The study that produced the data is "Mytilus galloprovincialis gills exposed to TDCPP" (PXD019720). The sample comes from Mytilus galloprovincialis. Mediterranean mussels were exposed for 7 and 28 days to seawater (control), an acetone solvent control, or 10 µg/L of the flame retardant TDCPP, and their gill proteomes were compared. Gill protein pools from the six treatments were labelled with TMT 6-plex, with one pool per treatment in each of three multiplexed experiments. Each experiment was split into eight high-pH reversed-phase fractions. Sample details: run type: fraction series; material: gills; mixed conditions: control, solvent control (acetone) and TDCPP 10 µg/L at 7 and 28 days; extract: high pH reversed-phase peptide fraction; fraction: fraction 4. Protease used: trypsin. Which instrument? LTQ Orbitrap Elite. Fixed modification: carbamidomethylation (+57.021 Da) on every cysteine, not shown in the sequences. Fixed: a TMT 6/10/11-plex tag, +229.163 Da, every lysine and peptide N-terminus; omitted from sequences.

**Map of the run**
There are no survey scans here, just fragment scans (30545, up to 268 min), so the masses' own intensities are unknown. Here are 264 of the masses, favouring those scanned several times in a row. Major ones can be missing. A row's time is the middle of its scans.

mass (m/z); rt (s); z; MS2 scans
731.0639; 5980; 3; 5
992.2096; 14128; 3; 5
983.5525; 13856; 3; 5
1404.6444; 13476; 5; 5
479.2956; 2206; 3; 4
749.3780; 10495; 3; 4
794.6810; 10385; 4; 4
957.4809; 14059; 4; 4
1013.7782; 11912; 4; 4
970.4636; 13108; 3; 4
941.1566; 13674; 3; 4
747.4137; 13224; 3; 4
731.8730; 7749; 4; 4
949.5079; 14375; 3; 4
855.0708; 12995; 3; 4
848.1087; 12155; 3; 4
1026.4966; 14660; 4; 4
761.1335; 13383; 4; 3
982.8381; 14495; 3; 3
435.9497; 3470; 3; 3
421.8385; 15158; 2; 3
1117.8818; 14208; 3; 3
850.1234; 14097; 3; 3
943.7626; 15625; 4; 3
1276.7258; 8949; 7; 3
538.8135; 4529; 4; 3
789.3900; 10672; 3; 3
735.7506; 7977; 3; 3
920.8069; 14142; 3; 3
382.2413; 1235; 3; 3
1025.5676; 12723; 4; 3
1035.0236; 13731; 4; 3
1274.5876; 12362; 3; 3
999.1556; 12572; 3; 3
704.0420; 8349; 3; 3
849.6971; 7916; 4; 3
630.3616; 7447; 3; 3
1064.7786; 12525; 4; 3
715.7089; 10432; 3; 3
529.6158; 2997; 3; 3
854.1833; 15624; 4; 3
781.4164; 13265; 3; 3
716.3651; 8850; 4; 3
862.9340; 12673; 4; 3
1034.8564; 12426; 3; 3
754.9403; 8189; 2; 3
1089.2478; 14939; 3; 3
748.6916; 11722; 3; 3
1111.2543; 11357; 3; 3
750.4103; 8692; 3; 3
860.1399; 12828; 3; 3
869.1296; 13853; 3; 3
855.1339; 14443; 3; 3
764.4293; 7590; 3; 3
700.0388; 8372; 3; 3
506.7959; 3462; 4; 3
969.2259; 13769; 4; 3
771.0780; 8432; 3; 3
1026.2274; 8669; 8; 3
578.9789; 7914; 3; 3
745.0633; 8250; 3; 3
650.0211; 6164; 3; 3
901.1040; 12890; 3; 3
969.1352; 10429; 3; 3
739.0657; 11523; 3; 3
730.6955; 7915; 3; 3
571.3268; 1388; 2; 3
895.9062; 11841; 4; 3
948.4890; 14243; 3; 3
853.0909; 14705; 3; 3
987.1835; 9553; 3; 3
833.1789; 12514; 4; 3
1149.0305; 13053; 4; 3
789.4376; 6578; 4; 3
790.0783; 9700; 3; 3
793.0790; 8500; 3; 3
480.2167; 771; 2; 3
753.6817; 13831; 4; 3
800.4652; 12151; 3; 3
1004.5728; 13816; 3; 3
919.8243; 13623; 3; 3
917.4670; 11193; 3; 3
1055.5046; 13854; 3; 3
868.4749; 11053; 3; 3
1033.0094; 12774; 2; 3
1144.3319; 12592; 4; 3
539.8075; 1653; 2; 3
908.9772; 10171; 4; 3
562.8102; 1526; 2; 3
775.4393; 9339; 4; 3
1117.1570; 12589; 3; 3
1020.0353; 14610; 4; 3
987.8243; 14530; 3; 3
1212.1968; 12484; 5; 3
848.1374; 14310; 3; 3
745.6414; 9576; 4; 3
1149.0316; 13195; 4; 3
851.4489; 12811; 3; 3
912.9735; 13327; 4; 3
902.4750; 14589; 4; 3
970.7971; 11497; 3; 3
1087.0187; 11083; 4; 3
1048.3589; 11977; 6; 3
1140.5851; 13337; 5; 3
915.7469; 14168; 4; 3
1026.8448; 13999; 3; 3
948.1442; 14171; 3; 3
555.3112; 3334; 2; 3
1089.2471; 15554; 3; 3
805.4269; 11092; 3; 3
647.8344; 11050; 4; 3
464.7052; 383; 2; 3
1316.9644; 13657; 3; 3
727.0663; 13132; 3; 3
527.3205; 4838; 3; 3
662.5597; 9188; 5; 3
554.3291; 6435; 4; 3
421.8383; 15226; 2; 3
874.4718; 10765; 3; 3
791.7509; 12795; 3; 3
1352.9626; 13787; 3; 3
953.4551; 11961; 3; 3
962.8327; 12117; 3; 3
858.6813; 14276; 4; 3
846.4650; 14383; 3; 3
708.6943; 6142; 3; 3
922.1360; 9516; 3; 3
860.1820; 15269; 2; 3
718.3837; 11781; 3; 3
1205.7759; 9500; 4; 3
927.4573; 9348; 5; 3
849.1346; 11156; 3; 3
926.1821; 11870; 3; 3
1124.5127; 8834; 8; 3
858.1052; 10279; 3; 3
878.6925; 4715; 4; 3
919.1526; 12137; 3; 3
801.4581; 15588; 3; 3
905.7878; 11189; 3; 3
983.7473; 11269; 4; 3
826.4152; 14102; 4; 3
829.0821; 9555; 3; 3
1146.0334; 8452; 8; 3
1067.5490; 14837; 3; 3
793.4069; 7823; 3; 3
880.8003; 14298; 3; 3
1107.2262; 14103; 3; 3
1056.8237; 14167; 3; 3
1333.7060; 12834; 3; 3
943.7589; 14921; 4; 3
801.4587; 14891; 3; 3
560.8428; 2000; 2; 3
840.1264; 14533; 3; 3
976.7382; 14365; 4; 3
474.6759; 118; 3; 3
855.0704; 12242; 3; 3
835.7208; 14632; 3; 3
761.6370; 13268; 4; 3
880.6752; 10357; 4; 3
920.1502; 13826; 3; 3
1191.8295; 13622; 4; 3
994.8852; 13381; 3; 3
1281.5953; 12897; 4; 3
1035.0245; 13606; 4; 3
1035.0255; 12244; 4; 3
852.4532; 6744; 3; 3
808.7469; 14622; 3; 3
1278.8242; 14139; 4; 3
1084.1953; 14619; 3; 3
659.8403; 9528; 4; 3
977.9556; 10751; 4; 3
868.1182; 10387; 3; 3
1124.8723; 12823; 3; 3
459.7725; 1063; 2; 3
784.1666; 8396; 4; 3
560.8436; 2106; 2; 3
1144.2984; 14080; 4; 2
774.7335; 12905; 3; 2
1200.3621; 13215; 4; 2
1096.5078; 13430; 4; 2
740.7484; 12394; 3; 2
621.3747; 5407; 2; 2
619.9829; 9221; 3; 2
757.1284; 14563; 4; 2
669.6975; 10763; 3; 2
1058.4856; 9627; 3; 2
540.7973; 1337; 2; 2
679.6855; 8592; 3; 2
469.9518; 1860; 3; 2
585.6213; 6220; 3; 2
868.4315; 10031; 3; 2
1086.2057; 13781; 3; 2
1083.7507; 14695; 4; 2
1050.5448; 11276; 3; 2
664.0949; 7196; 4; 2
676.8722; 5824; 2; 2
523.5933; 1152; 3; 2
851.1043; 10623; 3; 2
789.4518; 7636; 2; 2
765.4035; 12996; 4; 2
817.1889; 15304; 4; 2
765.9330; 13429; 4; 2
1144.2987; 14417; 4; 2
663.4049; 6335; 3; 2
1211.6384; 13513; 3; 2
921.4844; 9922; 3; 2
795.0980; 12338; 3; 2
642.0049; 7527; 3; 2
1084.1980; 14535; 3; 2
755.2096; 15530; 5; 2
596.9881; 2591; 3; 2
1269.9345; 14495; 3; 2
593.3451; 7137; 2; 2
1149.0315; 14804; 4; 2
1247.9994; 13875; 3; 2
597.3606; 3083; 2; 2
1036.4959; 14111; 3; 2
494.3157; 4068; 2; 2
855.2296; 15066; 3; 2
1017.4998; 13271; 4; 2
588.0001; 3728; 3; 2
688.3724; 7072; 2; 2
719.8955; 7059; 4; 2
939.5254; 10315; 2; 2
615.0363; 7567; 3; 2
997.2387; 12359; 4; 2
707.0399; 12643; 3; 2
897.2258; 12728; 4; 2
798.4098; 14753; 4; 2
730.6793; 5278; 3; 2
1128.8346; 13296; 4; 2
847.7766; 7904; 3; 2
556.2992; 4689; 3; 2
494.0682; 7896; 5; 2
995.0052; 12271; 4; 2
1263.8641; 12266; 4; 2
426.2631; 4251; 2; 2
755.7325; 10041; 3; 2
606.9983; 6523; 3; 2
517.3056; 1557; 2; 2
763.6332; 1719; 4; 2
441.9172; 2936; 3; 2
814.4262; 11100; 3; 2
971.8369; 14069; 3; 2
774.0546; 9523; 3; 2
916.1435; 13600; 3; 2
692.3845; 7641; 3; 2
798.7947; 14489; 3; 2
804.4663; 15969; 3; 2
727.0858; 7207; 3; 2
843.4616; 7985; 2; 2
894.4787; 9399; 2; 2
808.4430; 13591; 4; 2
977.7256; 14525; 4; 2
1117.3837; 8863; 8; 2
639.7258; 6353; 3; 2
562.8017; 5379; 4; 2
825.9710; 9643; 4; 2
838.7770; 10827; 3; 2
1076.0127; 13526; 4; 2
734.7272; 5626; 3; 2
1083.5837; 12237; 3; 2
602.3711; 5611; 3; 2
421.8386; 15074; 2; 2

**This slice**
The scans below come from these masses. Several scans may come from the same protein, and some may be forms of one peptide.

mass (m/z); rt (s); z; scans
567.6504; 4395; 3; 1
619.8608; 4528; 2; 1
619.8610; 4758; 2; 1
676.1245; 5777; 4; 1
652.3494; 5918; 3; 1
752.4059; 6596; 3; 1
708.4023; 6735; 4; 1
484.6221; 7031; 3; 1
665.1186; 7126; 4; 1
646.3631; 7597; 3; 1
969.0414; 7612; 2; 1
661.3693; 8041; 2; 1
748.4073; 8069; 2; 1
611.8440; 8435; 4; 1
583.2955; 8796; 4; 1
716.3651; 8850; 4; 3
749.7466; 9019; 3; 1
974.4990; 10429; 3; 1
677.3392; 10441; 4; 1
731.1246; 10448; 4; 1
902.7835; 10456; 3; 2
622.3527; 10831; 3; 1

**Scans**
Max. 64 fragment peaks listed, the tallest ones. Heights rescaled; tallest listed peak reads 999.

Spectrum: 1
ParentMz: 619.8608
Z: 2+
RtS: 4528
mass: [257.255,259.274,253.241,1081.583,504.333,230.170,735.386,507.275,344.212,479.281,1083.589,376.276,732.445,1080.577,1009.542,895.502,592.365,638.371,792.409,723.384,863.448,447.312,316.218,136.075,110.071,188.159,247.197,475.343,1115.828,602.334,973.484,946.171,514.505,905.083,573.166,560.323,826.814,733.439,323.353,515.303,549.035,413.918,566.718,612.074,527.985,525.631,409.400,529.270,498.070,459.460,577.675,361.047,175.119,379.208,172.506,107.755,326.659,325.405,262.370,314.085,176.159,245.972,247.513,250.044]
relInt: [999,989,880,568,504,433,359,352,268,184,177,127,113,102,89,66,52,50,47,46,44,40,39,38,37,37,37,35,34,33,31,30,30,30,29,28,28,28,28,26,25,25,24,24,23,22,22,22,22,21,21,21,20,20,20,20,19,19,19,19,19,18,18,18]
First choice: NYIN[Deamidated]GAK
Est. probability: 0.98
Protein: Cytosolic nonspecific dipeptidase (MGAL_10B057153, A0A8B6GU63)
Peaks accounted for:
376.276 y1
447.312 y2
504.333 y3
732.445 y5
895.502 y6
344.212 b1
507.275 b2
735.386 b4
792.409 b5
863.448 b6
602.334 y4-NH3
316.218 a1
479.281 a2
592.365 a3
136.075 immonium Y
230.170 whole tag

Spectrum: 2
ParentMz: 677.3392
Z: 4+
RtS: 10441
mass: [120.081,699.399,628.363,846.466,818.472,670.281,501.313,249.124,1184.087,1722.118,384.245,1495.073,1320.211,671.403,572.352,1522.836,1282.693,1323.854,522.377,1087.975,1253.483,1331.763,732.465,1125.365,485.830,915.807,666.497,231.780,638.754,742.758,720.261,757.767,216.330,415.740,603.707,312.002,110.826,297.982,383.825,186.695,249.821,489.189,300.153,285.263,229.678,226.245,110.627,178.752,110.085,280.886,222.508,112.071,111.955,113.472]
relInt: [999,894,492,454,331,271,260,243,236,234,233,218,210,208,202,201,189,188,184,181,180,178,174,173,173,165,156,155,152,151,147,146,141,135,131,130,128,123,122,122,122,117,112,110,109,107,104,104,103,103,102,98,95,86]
First choice: GPPFAFVEFEDPRDADDAVVQR
Est. probability: 0.90
Protein: Splicing factor, arginine/serine-rich 1/9 (MGAL_10B015778, A0A8B6C5Q8)
Peaks accounted for:
501.313 y4
572.352 y5
384.245 b2
628.363 b4
699.399 b5
846.466 b6
671.403 a5
818.472 a6
670.281 int PRDADD
120.081 immonium F

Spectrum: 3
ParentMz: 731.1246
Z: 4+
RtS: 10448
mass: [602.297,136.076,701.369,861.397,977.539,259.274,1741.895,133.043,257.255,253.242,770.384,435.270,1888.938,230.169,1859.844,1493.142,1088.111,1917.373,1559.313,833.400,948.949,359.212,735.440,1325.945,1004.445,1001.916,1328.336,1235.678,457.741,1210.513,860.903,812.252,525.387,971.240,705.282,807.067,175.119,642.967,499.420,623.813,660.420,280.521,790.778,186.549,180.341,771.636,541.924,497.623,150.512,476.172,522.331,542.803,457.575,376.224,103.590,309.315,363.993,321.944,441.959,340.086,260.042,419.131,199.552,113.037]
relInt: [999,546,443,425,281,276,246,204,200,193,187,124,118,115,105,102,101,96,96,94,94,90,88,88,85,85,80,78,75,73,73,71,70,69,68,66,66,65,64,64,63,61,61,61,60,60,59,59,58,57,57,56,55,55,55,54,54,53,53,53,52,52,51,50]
First choice: EAGDVCYADVYKDGTGVVEFLR
Est. probability: 0.90
Protein: Splicing factor, arginine/serine-rich 1/9 (MGAL_10B015778, A0A8B6C5Q8)
Peaks accounted for:
175.119 y1
435.270 y3
977.539 y9
623.813 y20^4+
359.212 b1
602.297 b4
701.369 b5
861.397 b6
1210.513 b9
833.400 a6
133.043 immonium C(cam)
136.076 immonium Y
230.169 whole tag

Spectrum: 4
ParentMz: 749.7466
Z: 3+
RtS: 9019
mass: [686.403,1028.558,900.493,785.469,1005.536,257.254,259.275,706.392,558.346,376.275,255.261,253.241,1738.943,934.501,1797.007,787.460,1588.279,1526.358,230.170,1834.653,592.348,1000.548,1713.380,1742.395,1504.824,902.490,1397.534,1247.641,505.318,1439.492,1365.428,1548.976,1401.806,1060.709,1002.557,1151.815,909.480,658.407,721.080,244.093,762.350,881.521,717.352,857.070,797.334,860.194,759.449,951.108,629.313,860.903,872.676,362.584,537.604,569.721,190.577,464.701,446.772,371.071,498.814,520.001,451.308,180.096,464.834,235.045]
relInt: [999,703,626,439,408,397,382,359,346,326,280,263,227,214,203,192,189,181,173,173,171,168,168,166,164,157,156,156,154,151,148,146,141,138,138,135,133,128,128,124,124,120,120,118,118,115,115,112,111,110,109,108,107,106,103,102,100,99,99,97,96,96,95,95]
First choice: SQLQVDQLTADLNSEK
Est. probability: 0.99
Protein: Myosin heavy chain (MGAL_10B062845, A0A8B6EPW8)
Peaks accounted for:
376.275 y1
505.318 y2
592.348 y3
706.392 y4
934.501 y6
1005.536 y7
558.346 b3
686.403 b4
785.469 b5
900.493 b6
1028.558 b7
658.407 a4
230.170 whole tag

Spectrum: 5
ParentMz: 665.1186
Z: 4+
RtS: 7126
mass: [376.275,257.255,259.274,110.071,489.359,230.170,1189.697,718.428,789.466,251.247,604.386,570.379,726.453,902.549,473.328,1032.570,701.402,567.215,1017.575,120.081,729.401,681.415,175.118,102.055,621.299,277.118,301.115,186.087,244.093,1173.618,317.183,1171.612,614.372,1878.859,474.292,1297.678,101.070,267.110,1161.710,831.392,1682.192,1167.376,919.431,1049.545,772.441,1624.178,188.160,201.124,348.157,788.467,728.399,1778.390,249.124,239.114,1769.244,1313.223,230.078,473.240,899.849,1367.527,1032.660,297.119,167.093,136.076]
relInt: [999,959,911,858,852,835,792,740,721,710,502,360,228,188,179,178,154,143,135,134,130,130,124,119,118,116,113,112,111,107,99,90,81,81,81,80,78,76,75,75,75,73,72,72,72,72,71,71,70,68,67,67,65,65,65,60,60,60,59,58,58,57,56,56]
First choice: MKQTLEHENADLANDLK
Est. probability: 0.99
Protein: Myosin heavy chain (MGAL_10B062845, A0A8B6EPW8)
Peaks accounted for:
376.275 y1
489.359 y2
604.386 y3
718.428 y4
789.466 y5
902.549 y6
1017.575 y7
474.292 b4^2+
1189.697 b6
728.399 b8^2+
701.402 y4-NH3
772.441 y5-NH3
1161.710 a6
186.087 int NA
230.078 int ND
239.114 int EH-CO
244.093 int EN
267.110 int EH
301.115 int NAD
101.070 immonium Q
102.055 immonium E
110.071 immonium H
230.170 whole tag

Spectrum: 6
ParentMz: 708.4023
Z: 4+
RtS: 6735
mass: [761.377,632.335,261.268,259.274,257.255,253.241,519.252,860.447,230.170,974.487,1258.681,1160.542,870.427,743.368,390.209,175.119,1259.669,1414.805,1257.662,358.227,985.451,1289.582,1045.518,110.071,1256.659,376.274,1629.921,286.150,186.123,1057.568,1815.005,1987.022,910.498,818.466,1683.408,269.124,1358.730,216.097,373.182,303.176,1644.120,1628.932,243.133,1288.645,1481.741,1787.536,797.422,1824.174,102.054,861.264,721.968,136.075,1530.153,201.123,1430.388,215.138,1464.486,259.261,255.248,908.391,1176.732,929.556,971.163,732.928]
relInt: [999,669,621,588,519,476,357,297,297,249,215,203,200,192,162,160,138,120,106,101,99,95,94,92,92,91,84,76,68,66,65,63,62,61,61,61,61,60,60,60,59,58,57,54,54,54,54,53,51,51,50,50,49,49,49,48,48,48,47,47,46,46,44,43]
First choice: KKLQQEVEDANVELESQR
Est. probability: 0.99
Protein: Myosin heavy chain (MGAL_10B062845, A0A8B6EPW8)
Peaks accounted for:
175.119 y1
303.176 y2
390.209 y3
519.252 y4
632.335 y5
761.377 y6
860.447 y7
974.487 y8
1045.518 y9
1160.542 y10
1289.582 y11
721.968 b6^2+
286.150 y2-NH3
373.182 y3-NH3
743.368 y6-H2O
102.054 immonium E
230.170 whole tag

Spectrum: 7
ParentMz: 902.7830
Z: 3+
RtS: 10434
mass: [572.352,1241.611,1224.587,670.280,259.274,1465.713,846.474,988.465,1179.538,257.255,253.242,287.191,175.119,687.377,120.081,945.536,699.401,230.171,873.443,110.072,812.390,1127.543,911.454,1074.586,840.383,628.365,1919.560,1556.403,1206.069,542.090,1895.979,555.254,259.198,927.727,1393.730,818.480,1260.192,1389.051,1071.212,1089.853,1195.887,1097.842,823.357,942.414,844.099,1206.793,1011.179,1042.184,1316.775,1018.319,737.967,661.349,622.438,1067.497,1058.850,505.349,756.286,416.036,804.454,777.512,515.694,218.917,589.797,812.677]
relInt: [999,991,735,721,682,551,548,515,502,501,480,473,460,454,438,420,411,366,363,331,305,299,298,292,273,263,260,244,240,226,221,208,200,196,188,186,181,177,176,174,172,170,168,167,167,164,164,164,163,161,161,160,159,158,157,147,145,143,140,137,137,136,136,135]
Same neutral mass as scan 2, in a different charge state and at about the same time. The peaks in common include scan 2's b4, b5, b6 and y5.
First choice: GPPFAFVEFEDPRDADDAVVQR
Est. probability: 0.99
Protein: Splicing factor, arginine/serine-rich 1/9 (MGAL_10B015778, A0A8B6C5Q8)
Peaks accounted for:
175.119 y1
572.352 y5
687.377 y6
873.443 y8
988.465 y9
1241.611 y11
287.191 b1
628.365 b4
699.401 b5
846.474 b6
945.536 b7
1074.586 b8
1465.713 b11
1127.543 y10-NH3
1224.587 y11-NH3
259.198 a1
818.480 a6
555.254 int PRDAD
670.280 int PRDADD
120.081 immonium F
230.171 whole tag

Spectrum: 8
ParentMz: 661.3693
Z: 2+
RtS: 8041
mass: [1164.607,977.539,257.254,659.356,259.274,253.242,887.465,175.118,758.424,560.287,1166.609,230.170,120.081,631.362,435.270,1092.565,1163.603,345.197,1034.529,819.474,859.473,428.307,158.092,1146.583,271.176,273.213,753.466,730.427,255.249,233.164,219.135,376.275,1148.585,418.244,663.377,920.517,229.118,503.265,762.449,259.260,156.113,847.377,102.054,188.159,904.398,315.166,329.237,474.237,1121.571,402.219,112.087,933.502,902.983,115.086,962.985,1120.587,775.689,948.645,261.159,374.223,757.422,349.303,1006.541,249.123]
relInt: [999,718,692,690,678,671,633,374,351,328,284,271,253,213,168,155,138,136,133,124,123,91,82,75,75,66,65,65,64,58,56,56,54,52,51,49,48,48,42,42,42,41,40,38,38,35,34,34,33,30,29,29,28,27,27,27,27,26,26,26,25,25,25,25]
Against scan 3, this peptide measures about 1599.75 Da lighter. Recurring here: scan 3's y1, y3 and y9.
First choice: DGTGVVEFLR
Est. probability: 0.99
Protein: Splicing factor, arginine/serine-rich 1/9 (MGAL_10B015778, A0A8B6C5Q8)
Peaks accounted for:
175.118 y1
435.270 y3
663.377 y5
762.449 y6
819.474 y7
920.517 y8
977.539 y9
345.197 b1
402.219 b2
503.265 b3
560.287 b4
659.356 b5
758.424 b6
887.465 b7
1034.529 b8
158.092 y1-NH3
271.176 y2-NH3
418.244 y3-NH3
374.223 a2
631.362 a5
730.427 a6
859.473 a7
1006.541 a8
229.118 int VE
233.164 int FL-CO
261.159 int FL
315.166 int GTGV
102.054 immonium E
112.087 immonium R-NH3
120.081 immonium F
230.170 whole tag

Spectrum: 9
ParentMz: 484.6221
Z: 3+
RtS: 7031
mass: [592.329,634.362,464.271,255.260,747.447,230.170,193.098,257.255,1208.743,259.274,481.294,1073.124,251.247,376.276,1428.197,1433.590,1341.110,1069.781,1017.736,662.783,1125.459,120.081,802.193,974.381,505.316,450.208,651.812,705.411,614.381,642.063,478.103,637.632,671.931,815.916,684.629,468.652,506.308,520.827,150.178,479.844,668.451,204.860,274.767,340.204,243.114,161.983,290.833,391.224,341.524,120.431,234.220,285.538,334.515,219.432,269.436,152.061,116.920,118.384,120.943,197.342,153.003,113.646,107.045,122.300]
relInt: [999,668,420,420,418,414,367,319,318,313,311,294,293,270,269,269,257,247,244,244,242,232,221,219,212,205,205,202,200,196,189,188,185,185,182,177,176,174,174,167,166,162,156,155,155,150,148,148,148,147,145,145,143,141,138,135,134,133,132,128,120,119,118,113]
First choice: YAQIIEEK
Est. probability: 0.99
Protein: Myosin heavy chain (MGAL_10B062845, A0A8B6EPW8)
Peaks accounted for:
376.276 y1
505.316 y2
634.362 y3
747.447 y4
464.271 b2
592.329 b3
705.411 b4
230.170 whole tag

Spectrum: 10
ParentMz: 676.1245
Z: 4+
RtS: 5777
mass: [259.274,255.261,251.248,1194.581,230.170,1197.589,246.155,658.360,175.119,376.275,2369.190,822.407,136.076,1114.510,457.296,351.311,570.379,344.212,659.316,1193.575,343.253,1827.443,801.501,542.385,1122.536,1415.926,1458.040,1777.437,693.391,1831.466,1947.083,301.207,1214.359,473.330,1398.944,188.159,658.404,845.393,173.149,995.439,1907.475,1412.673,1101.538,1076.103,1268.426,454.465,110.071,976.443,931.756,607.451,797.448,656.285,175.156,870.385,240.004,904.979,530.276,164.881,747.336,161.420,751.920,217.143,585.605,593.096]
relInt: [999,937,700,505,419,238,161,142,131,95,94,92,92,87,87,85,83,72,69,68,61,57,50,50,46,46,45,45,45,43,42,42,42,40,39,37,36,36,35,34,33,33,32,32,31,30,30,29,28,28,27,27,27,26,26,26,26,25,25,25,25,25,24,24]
First choice: ALEDSQKKYEGNLYEAR
Est. probability: 0.90
Protein: Myosin heavy chain (MGAL_10B062845, A0A8B6EPW8)
Peaks accounted for:
175.119 y1
246.155 y2
822.407 y7
1114.510 y9
301.207 b1
658.360 b4
136.076 immonium Y
230.170 whole tag

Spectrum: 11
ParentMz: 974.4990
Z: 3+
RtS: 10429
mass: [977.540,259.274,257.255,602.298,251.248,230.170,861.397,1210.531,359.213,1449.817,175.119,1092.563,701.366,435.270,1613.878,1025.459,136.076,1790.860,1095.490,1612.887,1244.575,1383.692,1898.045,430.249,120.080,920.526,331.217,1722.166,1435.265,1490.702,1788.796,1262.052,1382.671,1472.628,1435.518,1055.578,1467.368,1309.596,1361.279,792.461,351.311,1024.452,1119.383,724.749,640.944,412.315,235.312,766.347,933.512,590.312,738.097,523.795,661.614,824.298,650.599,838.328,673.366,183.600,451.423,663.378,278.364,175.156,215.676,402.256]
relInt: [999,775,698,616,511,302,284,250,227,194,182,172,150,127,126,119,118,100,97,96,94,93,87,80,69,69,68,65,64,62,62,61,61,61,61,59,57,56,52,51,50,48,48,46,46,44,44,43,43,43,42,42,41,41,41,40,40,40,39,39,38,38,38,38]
Same neutral mass as scan 3, in a different charge state and at about the same time. The peaks in common include that scan's b1, b4, b5, b6, b9, y1, y3 and y9.
First choice: EAGDVCYADVYKDGTGVVEFLR
Est. probability: 0.99
Protein: Splicing factor, arginine/serine-rich 1/9 (MGAL_10B015778, A0A8B6C5Q8)
Peaks accounted for:
175.119 y1
435.270 y3
663.378 y5
920.526 y8
977.540 y9
1092.563 y10
1449.817 y11
1612.887 y12
1898.045 y15
359.213 b1
430.249 b2
602.298 b4
701.366 b5
861.397 b6
1024.452 b7
1095.490 b8
1210.531 b9
1309.596 b10
1472.628 b11
331.217 a1
402.256 a2
120.080 immonium F
136.076 immonium Y
230.170 whole tag
1613.878 y12 iso1

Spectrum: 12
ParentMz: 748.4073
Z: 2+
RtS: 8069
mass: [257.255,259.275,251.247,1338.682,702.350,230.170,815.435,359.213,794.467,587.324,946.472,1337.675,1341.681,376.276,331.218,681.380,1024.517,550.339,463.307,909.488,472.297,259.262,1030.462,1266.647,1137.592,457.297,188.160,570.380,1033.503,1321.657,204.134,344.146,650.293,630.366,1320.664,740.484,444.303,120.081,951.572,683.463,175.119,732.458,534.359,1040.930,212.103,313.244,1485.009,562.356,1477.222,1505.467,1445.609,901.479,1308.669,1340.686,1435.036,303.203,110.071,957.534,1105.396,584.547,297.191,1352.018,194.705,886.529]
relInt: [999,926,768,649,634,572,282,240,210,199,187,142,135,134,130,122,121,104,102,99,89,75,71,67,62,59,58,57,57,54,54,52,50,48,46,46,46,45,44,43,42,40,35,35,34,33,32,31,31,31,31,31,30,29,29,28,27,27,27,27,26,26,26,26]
First choice: ELDDLMSSK
Est. probability: 0.99
Protein: Myosin heavy chain (MGAL_10B062845, A0A8B6EPW8)
Peaks accounted for:
376.276 y1
463.307 y2
550.339 y3
681.380 y4
794.467 y5
909.488 y6
1024.517 y7
1137.592 y8
359.213 b1
472.297 b2
587.324 b3
702.350 b4
815.435 b5
946.472 b6
1033.503 b7
331.218 a1
444.303 a2
344.146 int LDD
230.170 whole tag

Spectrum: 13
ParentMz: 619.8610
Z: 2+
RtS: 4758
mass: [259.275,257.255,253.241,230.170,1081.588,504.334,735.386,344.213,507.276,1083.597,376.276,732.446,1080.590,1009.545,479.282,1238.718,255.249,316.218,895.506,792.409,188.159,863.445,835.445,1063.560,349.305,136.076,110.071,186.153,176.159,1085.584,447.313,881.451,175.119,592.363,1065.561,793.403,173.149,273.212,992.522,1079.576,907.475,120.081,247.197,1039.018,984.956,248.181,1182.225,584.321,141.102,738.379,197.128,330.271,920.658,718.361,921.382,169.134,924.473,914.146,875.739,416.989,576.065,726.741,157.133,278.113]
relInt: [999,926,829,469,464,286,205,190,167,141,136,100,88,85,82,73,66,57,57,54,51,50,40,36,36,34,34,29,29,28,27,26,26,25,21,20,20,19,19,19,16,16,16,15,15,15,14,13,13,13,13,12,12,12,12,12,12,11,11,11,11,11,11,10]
The same precursor as scan 1, but 4 min later. Recurring here: that scan's b4, b5, b6, y1, y2, y3, y5 and y6.
First choice: NYIN[Deamidated]GAK
Est. probability: 0.98
Protein: Cytosolic nonspecific dipeptidase (MGAL_10B057153, A0A8B6GU63)
Peaks accounted for:
376.276 y1
447.313 y2
504.334 y3
732.446 y5
895.506 y6
344.213 b1
507.276 b2
735.386 b4
792.409 b5
863.445 b6
718.361 b4-NH3
316.218 a1
479.282 a2
592.363 a3
835.445 a6
1238.718 p
136.076 immonium Y
230.170 whole tag

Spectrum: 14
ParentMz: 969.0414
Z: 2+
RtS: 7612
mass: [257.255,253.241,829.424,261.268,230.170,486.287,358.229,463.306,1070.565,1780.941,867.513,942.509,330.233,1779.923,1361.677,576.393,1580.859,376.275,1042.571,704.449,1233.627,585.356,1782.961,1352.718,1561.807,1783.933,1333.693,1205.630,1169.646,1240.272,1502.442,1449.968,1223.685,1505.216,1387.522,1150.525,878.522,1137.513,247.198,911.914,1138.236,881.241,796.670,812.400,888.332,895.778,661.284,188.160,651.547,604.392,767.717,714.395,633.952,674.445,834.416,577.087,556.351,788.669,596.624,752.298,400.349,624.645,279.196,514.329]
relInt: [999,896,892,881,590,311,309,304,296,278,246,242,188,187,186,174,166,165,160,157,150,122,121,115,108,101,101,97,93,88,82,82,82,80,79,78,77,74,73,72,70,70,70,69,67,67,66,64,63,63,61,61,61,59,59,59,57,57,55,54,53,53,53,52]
First choice: QQVEDLQYQLSK
Est. probability: 0.99
Protein: Myosin heavy chain (MGAL_10B062845, A0A8B6EPW8)
Peaks accounted for:
376.275 y1
463.306 y2
576.393 y3
704.449 y4
867.513 y5
1223.685 y8
1352.718 y9
358.229 b1
486.287 b2
585.356 b3
714.395 b4
829.424 b5
942.509 b6
1070.565 b7
1233.627 b8
1361.677 b9
1561.807 b11
812.400 b5-NH3
330.233 a1
1042.571 a7
1205.630 a8
1333.693 a9
230.170 whole tag

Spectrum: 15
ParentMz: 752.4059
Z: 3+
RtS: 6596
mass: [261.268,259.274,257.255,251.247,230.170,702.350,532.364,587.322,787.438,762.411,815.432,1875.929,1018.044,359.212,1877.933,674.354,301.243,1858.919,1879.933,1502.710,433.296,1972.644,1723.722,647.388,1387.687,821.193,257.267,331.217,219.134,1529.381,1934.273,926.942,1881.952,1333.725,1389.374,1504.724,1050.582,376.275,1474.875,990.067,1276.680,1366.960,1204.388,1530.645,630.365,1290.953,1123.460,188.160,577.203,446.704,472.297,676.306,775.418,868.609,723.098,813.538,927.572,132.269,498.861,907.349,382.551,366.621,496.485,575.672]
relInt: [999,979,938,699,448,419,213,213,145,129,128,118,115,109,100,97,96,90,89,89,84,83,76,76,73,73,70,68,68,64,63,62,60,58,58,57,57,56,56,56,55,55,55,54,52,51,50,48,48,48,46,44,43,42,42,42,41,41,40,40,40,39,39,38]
Relative to scan 12, the neutral mass is about 759.40 Da heavier. The peaks in common include scan 12's b1, b2, b3, b4, b5 and y1.
First choice: ELDDLM[Oxidation]SSKDDVGK
Est. probability: 0.99
Protein: Myosin heavy chain (MGAL_10B062845, A0A8B6EPW8)
Peaks accounted for:
376.275 y1
433.296 y2
532.364 y3
647.388 y4
762.411 y5
359.212 b1
472.297 b2
587.322 b3
702.350 b4
815.432 b5
1879.933 b13
630.365 y4-NH3
331.217 a1
674.354 a4
787.438 a5
230.170 whole tag

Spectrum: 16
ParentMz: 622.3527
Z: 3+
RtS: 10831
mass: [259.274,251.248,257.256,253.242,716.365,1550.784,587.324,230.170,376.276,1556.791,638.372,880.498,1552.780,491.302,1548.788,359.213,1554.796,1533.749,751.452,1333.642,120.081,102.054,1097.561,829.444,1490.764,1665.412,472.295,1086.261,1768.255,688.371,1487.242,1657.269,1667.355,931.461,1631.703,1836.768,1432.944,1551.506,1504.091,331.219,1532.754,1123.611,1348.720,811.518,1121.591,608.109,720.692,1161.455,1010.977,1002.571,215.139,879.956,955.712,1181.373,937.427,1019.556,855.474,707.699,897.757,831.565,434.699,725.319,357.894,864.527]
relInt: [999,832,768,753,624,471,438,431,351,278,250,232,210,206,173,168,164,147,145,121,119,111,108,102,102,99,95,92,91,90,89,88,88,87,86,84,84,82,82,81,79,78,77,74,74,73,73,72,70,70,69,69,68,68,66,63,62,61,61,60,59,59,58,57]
First choice: ELDELRELFDK
Est. probability: 0.99
Protein: Myosin heavy chain (MGAL_10B062845, A0A8B6EPW8)
Peaks accounted for:
376.276 y1
491.302 y2
638.372 y3
751.452 y4
880.498 y5
359.213 b1
472.295 b2
587.324 b3
716.365 b4
829.444 b5
688.371 y9-H2O^2+
1097.561 b7-NH3
331.219 a1
102.054 immonium E
120.081 immonium F
230.170 whole tag

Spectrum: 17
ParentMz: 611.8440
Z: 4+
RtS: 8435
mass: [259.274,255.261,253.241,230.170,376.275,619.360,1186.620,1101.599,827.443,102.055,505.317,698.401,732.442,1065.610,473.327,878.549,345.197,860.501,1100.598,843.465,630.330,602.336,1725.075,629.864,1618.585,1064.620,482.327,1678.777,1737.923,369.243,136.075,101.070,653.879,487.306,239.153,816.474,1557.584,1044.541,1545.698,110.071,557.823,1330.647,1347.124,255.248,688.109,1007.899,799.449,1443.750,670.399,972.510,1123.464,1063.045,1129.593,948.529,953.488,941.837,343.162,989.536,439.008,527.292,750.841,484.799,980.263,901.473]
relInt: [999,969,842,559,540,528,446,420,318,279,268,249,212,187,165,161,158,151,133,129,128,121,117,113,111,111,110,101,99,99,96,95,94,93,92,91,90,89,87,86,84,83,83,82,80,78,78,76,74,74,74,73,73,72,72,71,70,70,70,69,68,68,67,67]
First choice: RLESELNDLREQLNEK
Est. probability: 0.90
Protein: Myosin heavy chain (MGAL_10B062845, A0A8B6EPW8)
Peaks accounted for:
376.275 y1
505.317 y2
619.360 y3
732.442 y4
860.501 y5
989.536 y6
629.864 y8^2+
1186.620 b8
487.306 y2-H2O
602.336 y3-NH3
843.465 y5-NH3
972.510 y6-NH3
482.327 b2-NH3
698.401 b4-NH3
827.443 b5-NH3
527.292 b7-H2O^2+
343.162 int LND
101.070 immonium Q
102.055 immonium E
230.170 whole tag

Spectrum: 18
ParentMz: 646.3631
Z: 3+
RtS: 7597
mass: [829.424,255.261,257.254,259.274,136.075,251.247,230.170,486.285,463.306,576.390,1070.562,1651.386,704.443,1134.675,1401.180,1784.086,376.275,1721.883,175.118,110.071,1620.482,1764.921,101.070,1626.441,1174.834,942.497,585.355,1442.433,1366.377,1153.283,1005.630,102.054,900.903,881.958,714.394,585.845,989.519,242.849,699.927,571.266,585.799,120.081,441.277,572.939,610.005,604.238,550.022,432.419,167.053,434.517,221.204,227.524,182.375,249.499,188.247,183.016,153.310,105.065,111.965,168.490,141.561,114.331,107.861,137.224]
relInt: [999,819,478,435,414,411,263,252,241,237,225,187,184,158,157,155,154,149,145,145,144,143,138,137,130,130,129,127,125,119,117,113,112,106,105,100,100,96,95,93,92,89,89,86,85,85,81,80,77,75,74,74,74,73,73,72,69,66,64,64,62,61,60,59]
Same neutral mass as scan 14, at another charge and at about the same time. Shared peaks include scan 14's b4, b5, b6, b7, y1, y2, y3 and y4.
First choice: QQVEDLQYQLSK
Est. probability: 0.99
Protein: Myosin heavy chain (MGAL_10B062845, A0A8B6EPW8)
Peaks accounted for:
376.275 y1
463.306 y2
576.390 y3
704.443 y4
486.285 b2
585.355 b3
714.394 b4
829.424 b5
942.497 b6
1070.562 b7
101.070 immonium Q
102.054 immonium E
136.075 immonium Y
230.170 whole tag

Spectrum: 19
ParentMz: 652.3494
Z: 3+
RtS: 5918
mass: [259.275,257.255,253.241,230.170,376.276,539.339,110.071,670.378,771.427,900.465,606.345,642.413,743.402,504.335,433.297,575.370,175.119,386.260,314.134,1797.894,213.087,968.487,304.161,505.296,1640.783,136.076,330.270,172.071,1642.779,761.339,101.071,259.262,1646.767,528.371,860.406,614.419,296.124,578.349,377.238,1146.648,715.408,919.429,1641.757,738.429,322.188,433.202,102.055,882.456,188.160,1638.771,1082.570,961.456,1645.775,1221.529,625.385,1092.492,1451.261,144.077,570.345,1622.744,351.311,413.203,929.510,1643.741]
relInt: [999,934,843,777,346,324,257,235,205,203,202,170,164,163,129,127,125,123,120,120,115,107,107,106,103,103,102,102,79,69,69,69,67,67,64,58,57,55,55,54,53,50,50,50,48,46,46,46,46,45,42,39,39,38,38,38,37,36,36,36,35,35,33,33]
First choice: FKEMTVQAEEER
Est. probability: 0.90
Protein: Myosin heavy chain (MGAL_10B062845, A0A8B6EPW8)
Peaks accounted for:
175.119 y1
304.161 y2
433.202 y3
761.339 y6
860.406 y7
961.456 y8
1092.492 y9
1221.529 y10
377.238 b1
882.456 b11-NH3^2+
101.071 immonium Q
102.055 immonium E
230.170 whole tag

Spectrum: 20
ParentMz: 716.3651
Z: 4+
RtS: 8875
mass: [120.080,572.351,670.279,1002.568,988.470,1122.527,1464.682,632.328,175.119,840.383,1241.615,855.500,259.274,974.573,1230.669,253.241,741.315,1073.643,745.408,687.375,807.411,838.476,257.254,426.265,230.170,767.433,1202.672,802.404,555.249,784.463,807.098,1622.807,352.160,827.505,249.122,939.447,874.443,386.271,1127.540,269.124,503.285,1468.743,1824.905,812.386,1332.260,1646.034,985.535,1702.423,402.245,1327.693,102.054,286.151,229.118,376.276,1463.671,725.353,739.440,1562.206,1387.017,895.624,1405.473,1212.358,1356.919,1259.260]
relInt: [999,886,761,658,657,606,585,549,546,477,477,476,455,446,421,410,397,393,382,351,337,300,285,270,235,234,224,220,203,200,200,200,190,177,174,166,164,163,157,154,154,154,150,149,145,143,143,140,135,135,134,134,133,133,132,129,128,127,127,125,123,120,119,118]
Compared with scan 2, the neutral mass is about 156.10 Da heavier. Shared peaks include scan 2's y5. Moved by the same mass: that scan's b4 to 784.463 (b5 here), b5 to 855.500 (b6 here), b6 to 1002.568 (b7 here).
First choice: RGPPFAFVEFEDPRDADDAVVQR
Est. probability: 0.99
Protein: Splicing factor, arginine/serine-rich 1/9 (MGAL_10B015778, A0A8B6C5Q8)
Peaks accounted for:
175.119 y1
402.245 y3
572.351 y5
687.375 y6
802.404 y7
988.470 y9
1241.615 y11
386.271 b1
784.463 b5
855.500 b6
1002.568 b7
1230.669 b9
286.151 y2-NH3
1127.540 y10-NH3
426.265 b2-NH3
767.433 b5-NH3
838.476 b6-NH3
985.535 b7-NH3
827.505 a6
974.573 a7
229.118 int VE
555.249 int PRDAD
670.279 int PRDADD
102.054 immonium E
120.080 immonium F
230.170 whole tag

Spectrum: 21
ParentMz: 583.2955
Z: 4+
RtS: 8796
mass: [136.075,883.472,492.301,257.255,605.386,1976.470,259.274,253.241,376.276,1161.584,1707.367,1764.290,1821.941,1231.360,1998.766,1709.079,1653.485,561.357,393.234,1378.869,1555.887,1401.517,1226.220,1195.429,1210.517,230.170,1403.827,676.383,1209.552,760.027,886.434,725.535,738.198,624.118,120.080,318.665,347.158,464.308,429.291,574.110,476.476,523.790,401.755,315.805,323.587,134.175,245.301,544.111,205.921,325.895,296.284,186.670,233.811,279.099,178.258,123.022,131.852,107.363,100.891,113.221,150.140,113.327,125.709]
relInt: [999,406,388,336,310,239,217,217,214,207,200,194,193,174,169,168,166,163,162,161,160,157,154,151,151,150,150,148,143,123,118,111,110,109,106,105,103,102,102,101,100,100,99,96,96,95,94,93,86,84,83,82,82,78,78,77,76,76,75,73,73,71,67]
First choice: YVLYDYNYTTEN[Deamidated]GQK
Est. probability: 0.50
Protein: Cofilin (MGAL_10B014486, A0A8B6CVU1), if the peptide is right
Peaks accounted for:
376.276 y1
561.357 y3
676.383 y4
393.234 b1
492.301 b2
605.386 b3
883.472 b5
464.308 a2
136.075 immonium Y
230.170 whole tag

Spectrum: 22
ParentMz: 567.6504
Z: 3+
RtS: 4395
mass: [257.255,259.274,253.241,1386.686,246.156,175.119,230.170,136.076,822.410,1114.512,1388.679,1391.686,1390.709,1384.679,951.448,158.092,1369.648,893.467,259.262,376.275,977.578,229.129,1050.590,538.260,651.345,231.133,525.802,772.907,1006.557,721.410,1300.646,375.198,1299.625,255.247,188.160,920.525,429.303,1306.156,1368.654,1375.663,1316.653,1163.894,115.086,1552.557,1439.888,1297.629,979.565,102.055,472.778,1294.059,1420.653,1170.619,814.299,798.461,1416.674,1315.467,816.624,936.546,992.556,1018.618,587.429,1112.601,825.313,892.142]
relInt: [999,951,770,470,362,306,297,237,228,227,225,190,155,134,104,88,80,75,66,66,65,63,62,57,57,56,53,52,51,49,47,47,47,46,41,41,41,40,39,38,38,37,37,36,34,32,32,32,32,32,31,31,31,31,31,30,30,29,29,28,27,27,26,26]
Relative to scan 10, this peptide measures about 1000.54 Da lighter. Recurring here: scan 10's y1, y2, y7 and y9.
First choice: KYEGNLYEAR
Est. probability: 0.99
Protein: Myosin heavy chain (MGAL_10B062845, A0A8B6EPW8)
Peaks accounted for:
175.119 y1
246.156 y2
375.198 y3
538.260 y4
651.345 y5
822.410 y7
951.448 y8
1114.512 y9
587.429 b1
936.546 b4
1050.590 b5
525.802 b5^2+
158.092 y1-NH3
229.129 y2-NH3
102.055 immonium E
136.076 immonium Y
230.170 whole tag

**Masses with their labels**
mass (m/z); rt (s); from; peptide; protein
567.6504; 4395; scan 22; KYEGNLYEAR; Myosin heavy chain (A0A8B6EPW8)
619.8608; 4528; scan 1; NYIN[Deamidated]GAK; Cytosolic nonspecific dipeptidase (A0A8B6GU63)
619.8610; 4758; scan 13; NYIN[Deamidated]GAK; Cytosolic nonspecific dipeptidase (A0A8B6GU63)
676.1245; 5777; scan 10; ALEDSQKKYEGNLYEAR; Myosin heavy chain (A0A8B6EPW8)
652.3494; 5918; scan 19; FKEMTVQAEEER; Myosin heavy chain (A0A8B6EPW8)
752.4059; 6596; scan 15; ELDDLM[Oxidation]SSKDDVGK; Myosin heavy chain (A0A8B6EPW8)
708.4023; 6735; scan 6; KKLQQEVEDANVELESQR; Myosin heavy chain (A0A8B6EPW8)
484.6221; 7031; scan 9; YAQIIEEK; Myosin heavy chain (A0A8B6EPW8)
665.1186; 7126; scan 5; MKQTLEHENADLANDLK; Myosin heavy chain (A0A8B6EPW8)
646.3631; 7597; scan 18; QQVEDLQYQLSK; Myosin heavy chain (A0A8B6EPW8)
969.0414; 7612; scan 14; QQVEDLQYQLSK; Myosin heavy chain (A0A8B6EPW8)
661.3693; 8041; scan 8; DGTGVVEFLR; Splicing factor, arginine/serine-rich 1/9 (A0A8B6C5Q8)
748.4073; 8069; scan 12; ELDDLMSSK; Myosin heavy chain (A0A8B6EPW8)
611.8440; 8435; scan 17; RLESELNDLREQLNEK; Myosin heavy chain (A0A8B6EPW8)
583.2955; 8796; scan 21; YVLYDYNYTTEN[Deamidated]GQK (uncertain); Cofilin (A0A8B6CVU1), if the peptide is right
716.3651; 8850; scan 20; RGPPFAFVEFEDPRDADDAVVQR; Splicing factor, arginine/serine-rich 1/9 (A0A8B6C5Q8)
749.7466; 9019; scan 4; SQLQVDQLTADLNSEK; Myosin heavy chain (A0A8B6EPW8)
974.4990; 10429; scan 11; EAGDVCYADVYKDGTGVVEFLR; Splicing factor, arginine/serine-rich 1/9 (A0A8B6C5Q8)
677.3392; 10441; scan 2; GPPFAFVEFEDPRDADDAVVQR; Splicing factor, arginine/serine-rich 1/9 (A0A8B6C5Q8)
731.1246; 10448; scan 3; EAGDVCYADVYKDGTGVVEFLR; Splicing factor, arginine/serine-rich 1/9 (A0A8B6C5Q8)
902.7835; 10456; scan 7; GPPFAFVEFEDPRDADDAVVQR; Splicing factor, arginine/serine-rich 1/9 (A0A8B6C5Q8)
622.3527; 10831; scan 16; ELDELRELFDK; Myosin heavy chain (A0A8B6EPW8)

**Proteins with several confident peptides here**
- Scans 2, 3, 7, 8, 11 and 20: 4 peptides of Splicing factor, arginine/serine-rich 1/9 (MGAL_10B015778, A0A8B6C5Q8). These scans cover residues 81-103 and 203-224 of its 292 residues.
- Scans 4, 5, 6, 9, 10, 12, 14, 15, 16, 17, 18, 19 and 22: 12 peptides of Myosin heavy chain (MGAL_10B062845, A0A8B6EPW8). These scans cover residues 407-414, 584-599, 601-612, 707-723, 750-766, 948-965, 1016-1026, 1037-1050, 1287-1302 and 1376-1387 of its 1489 residues.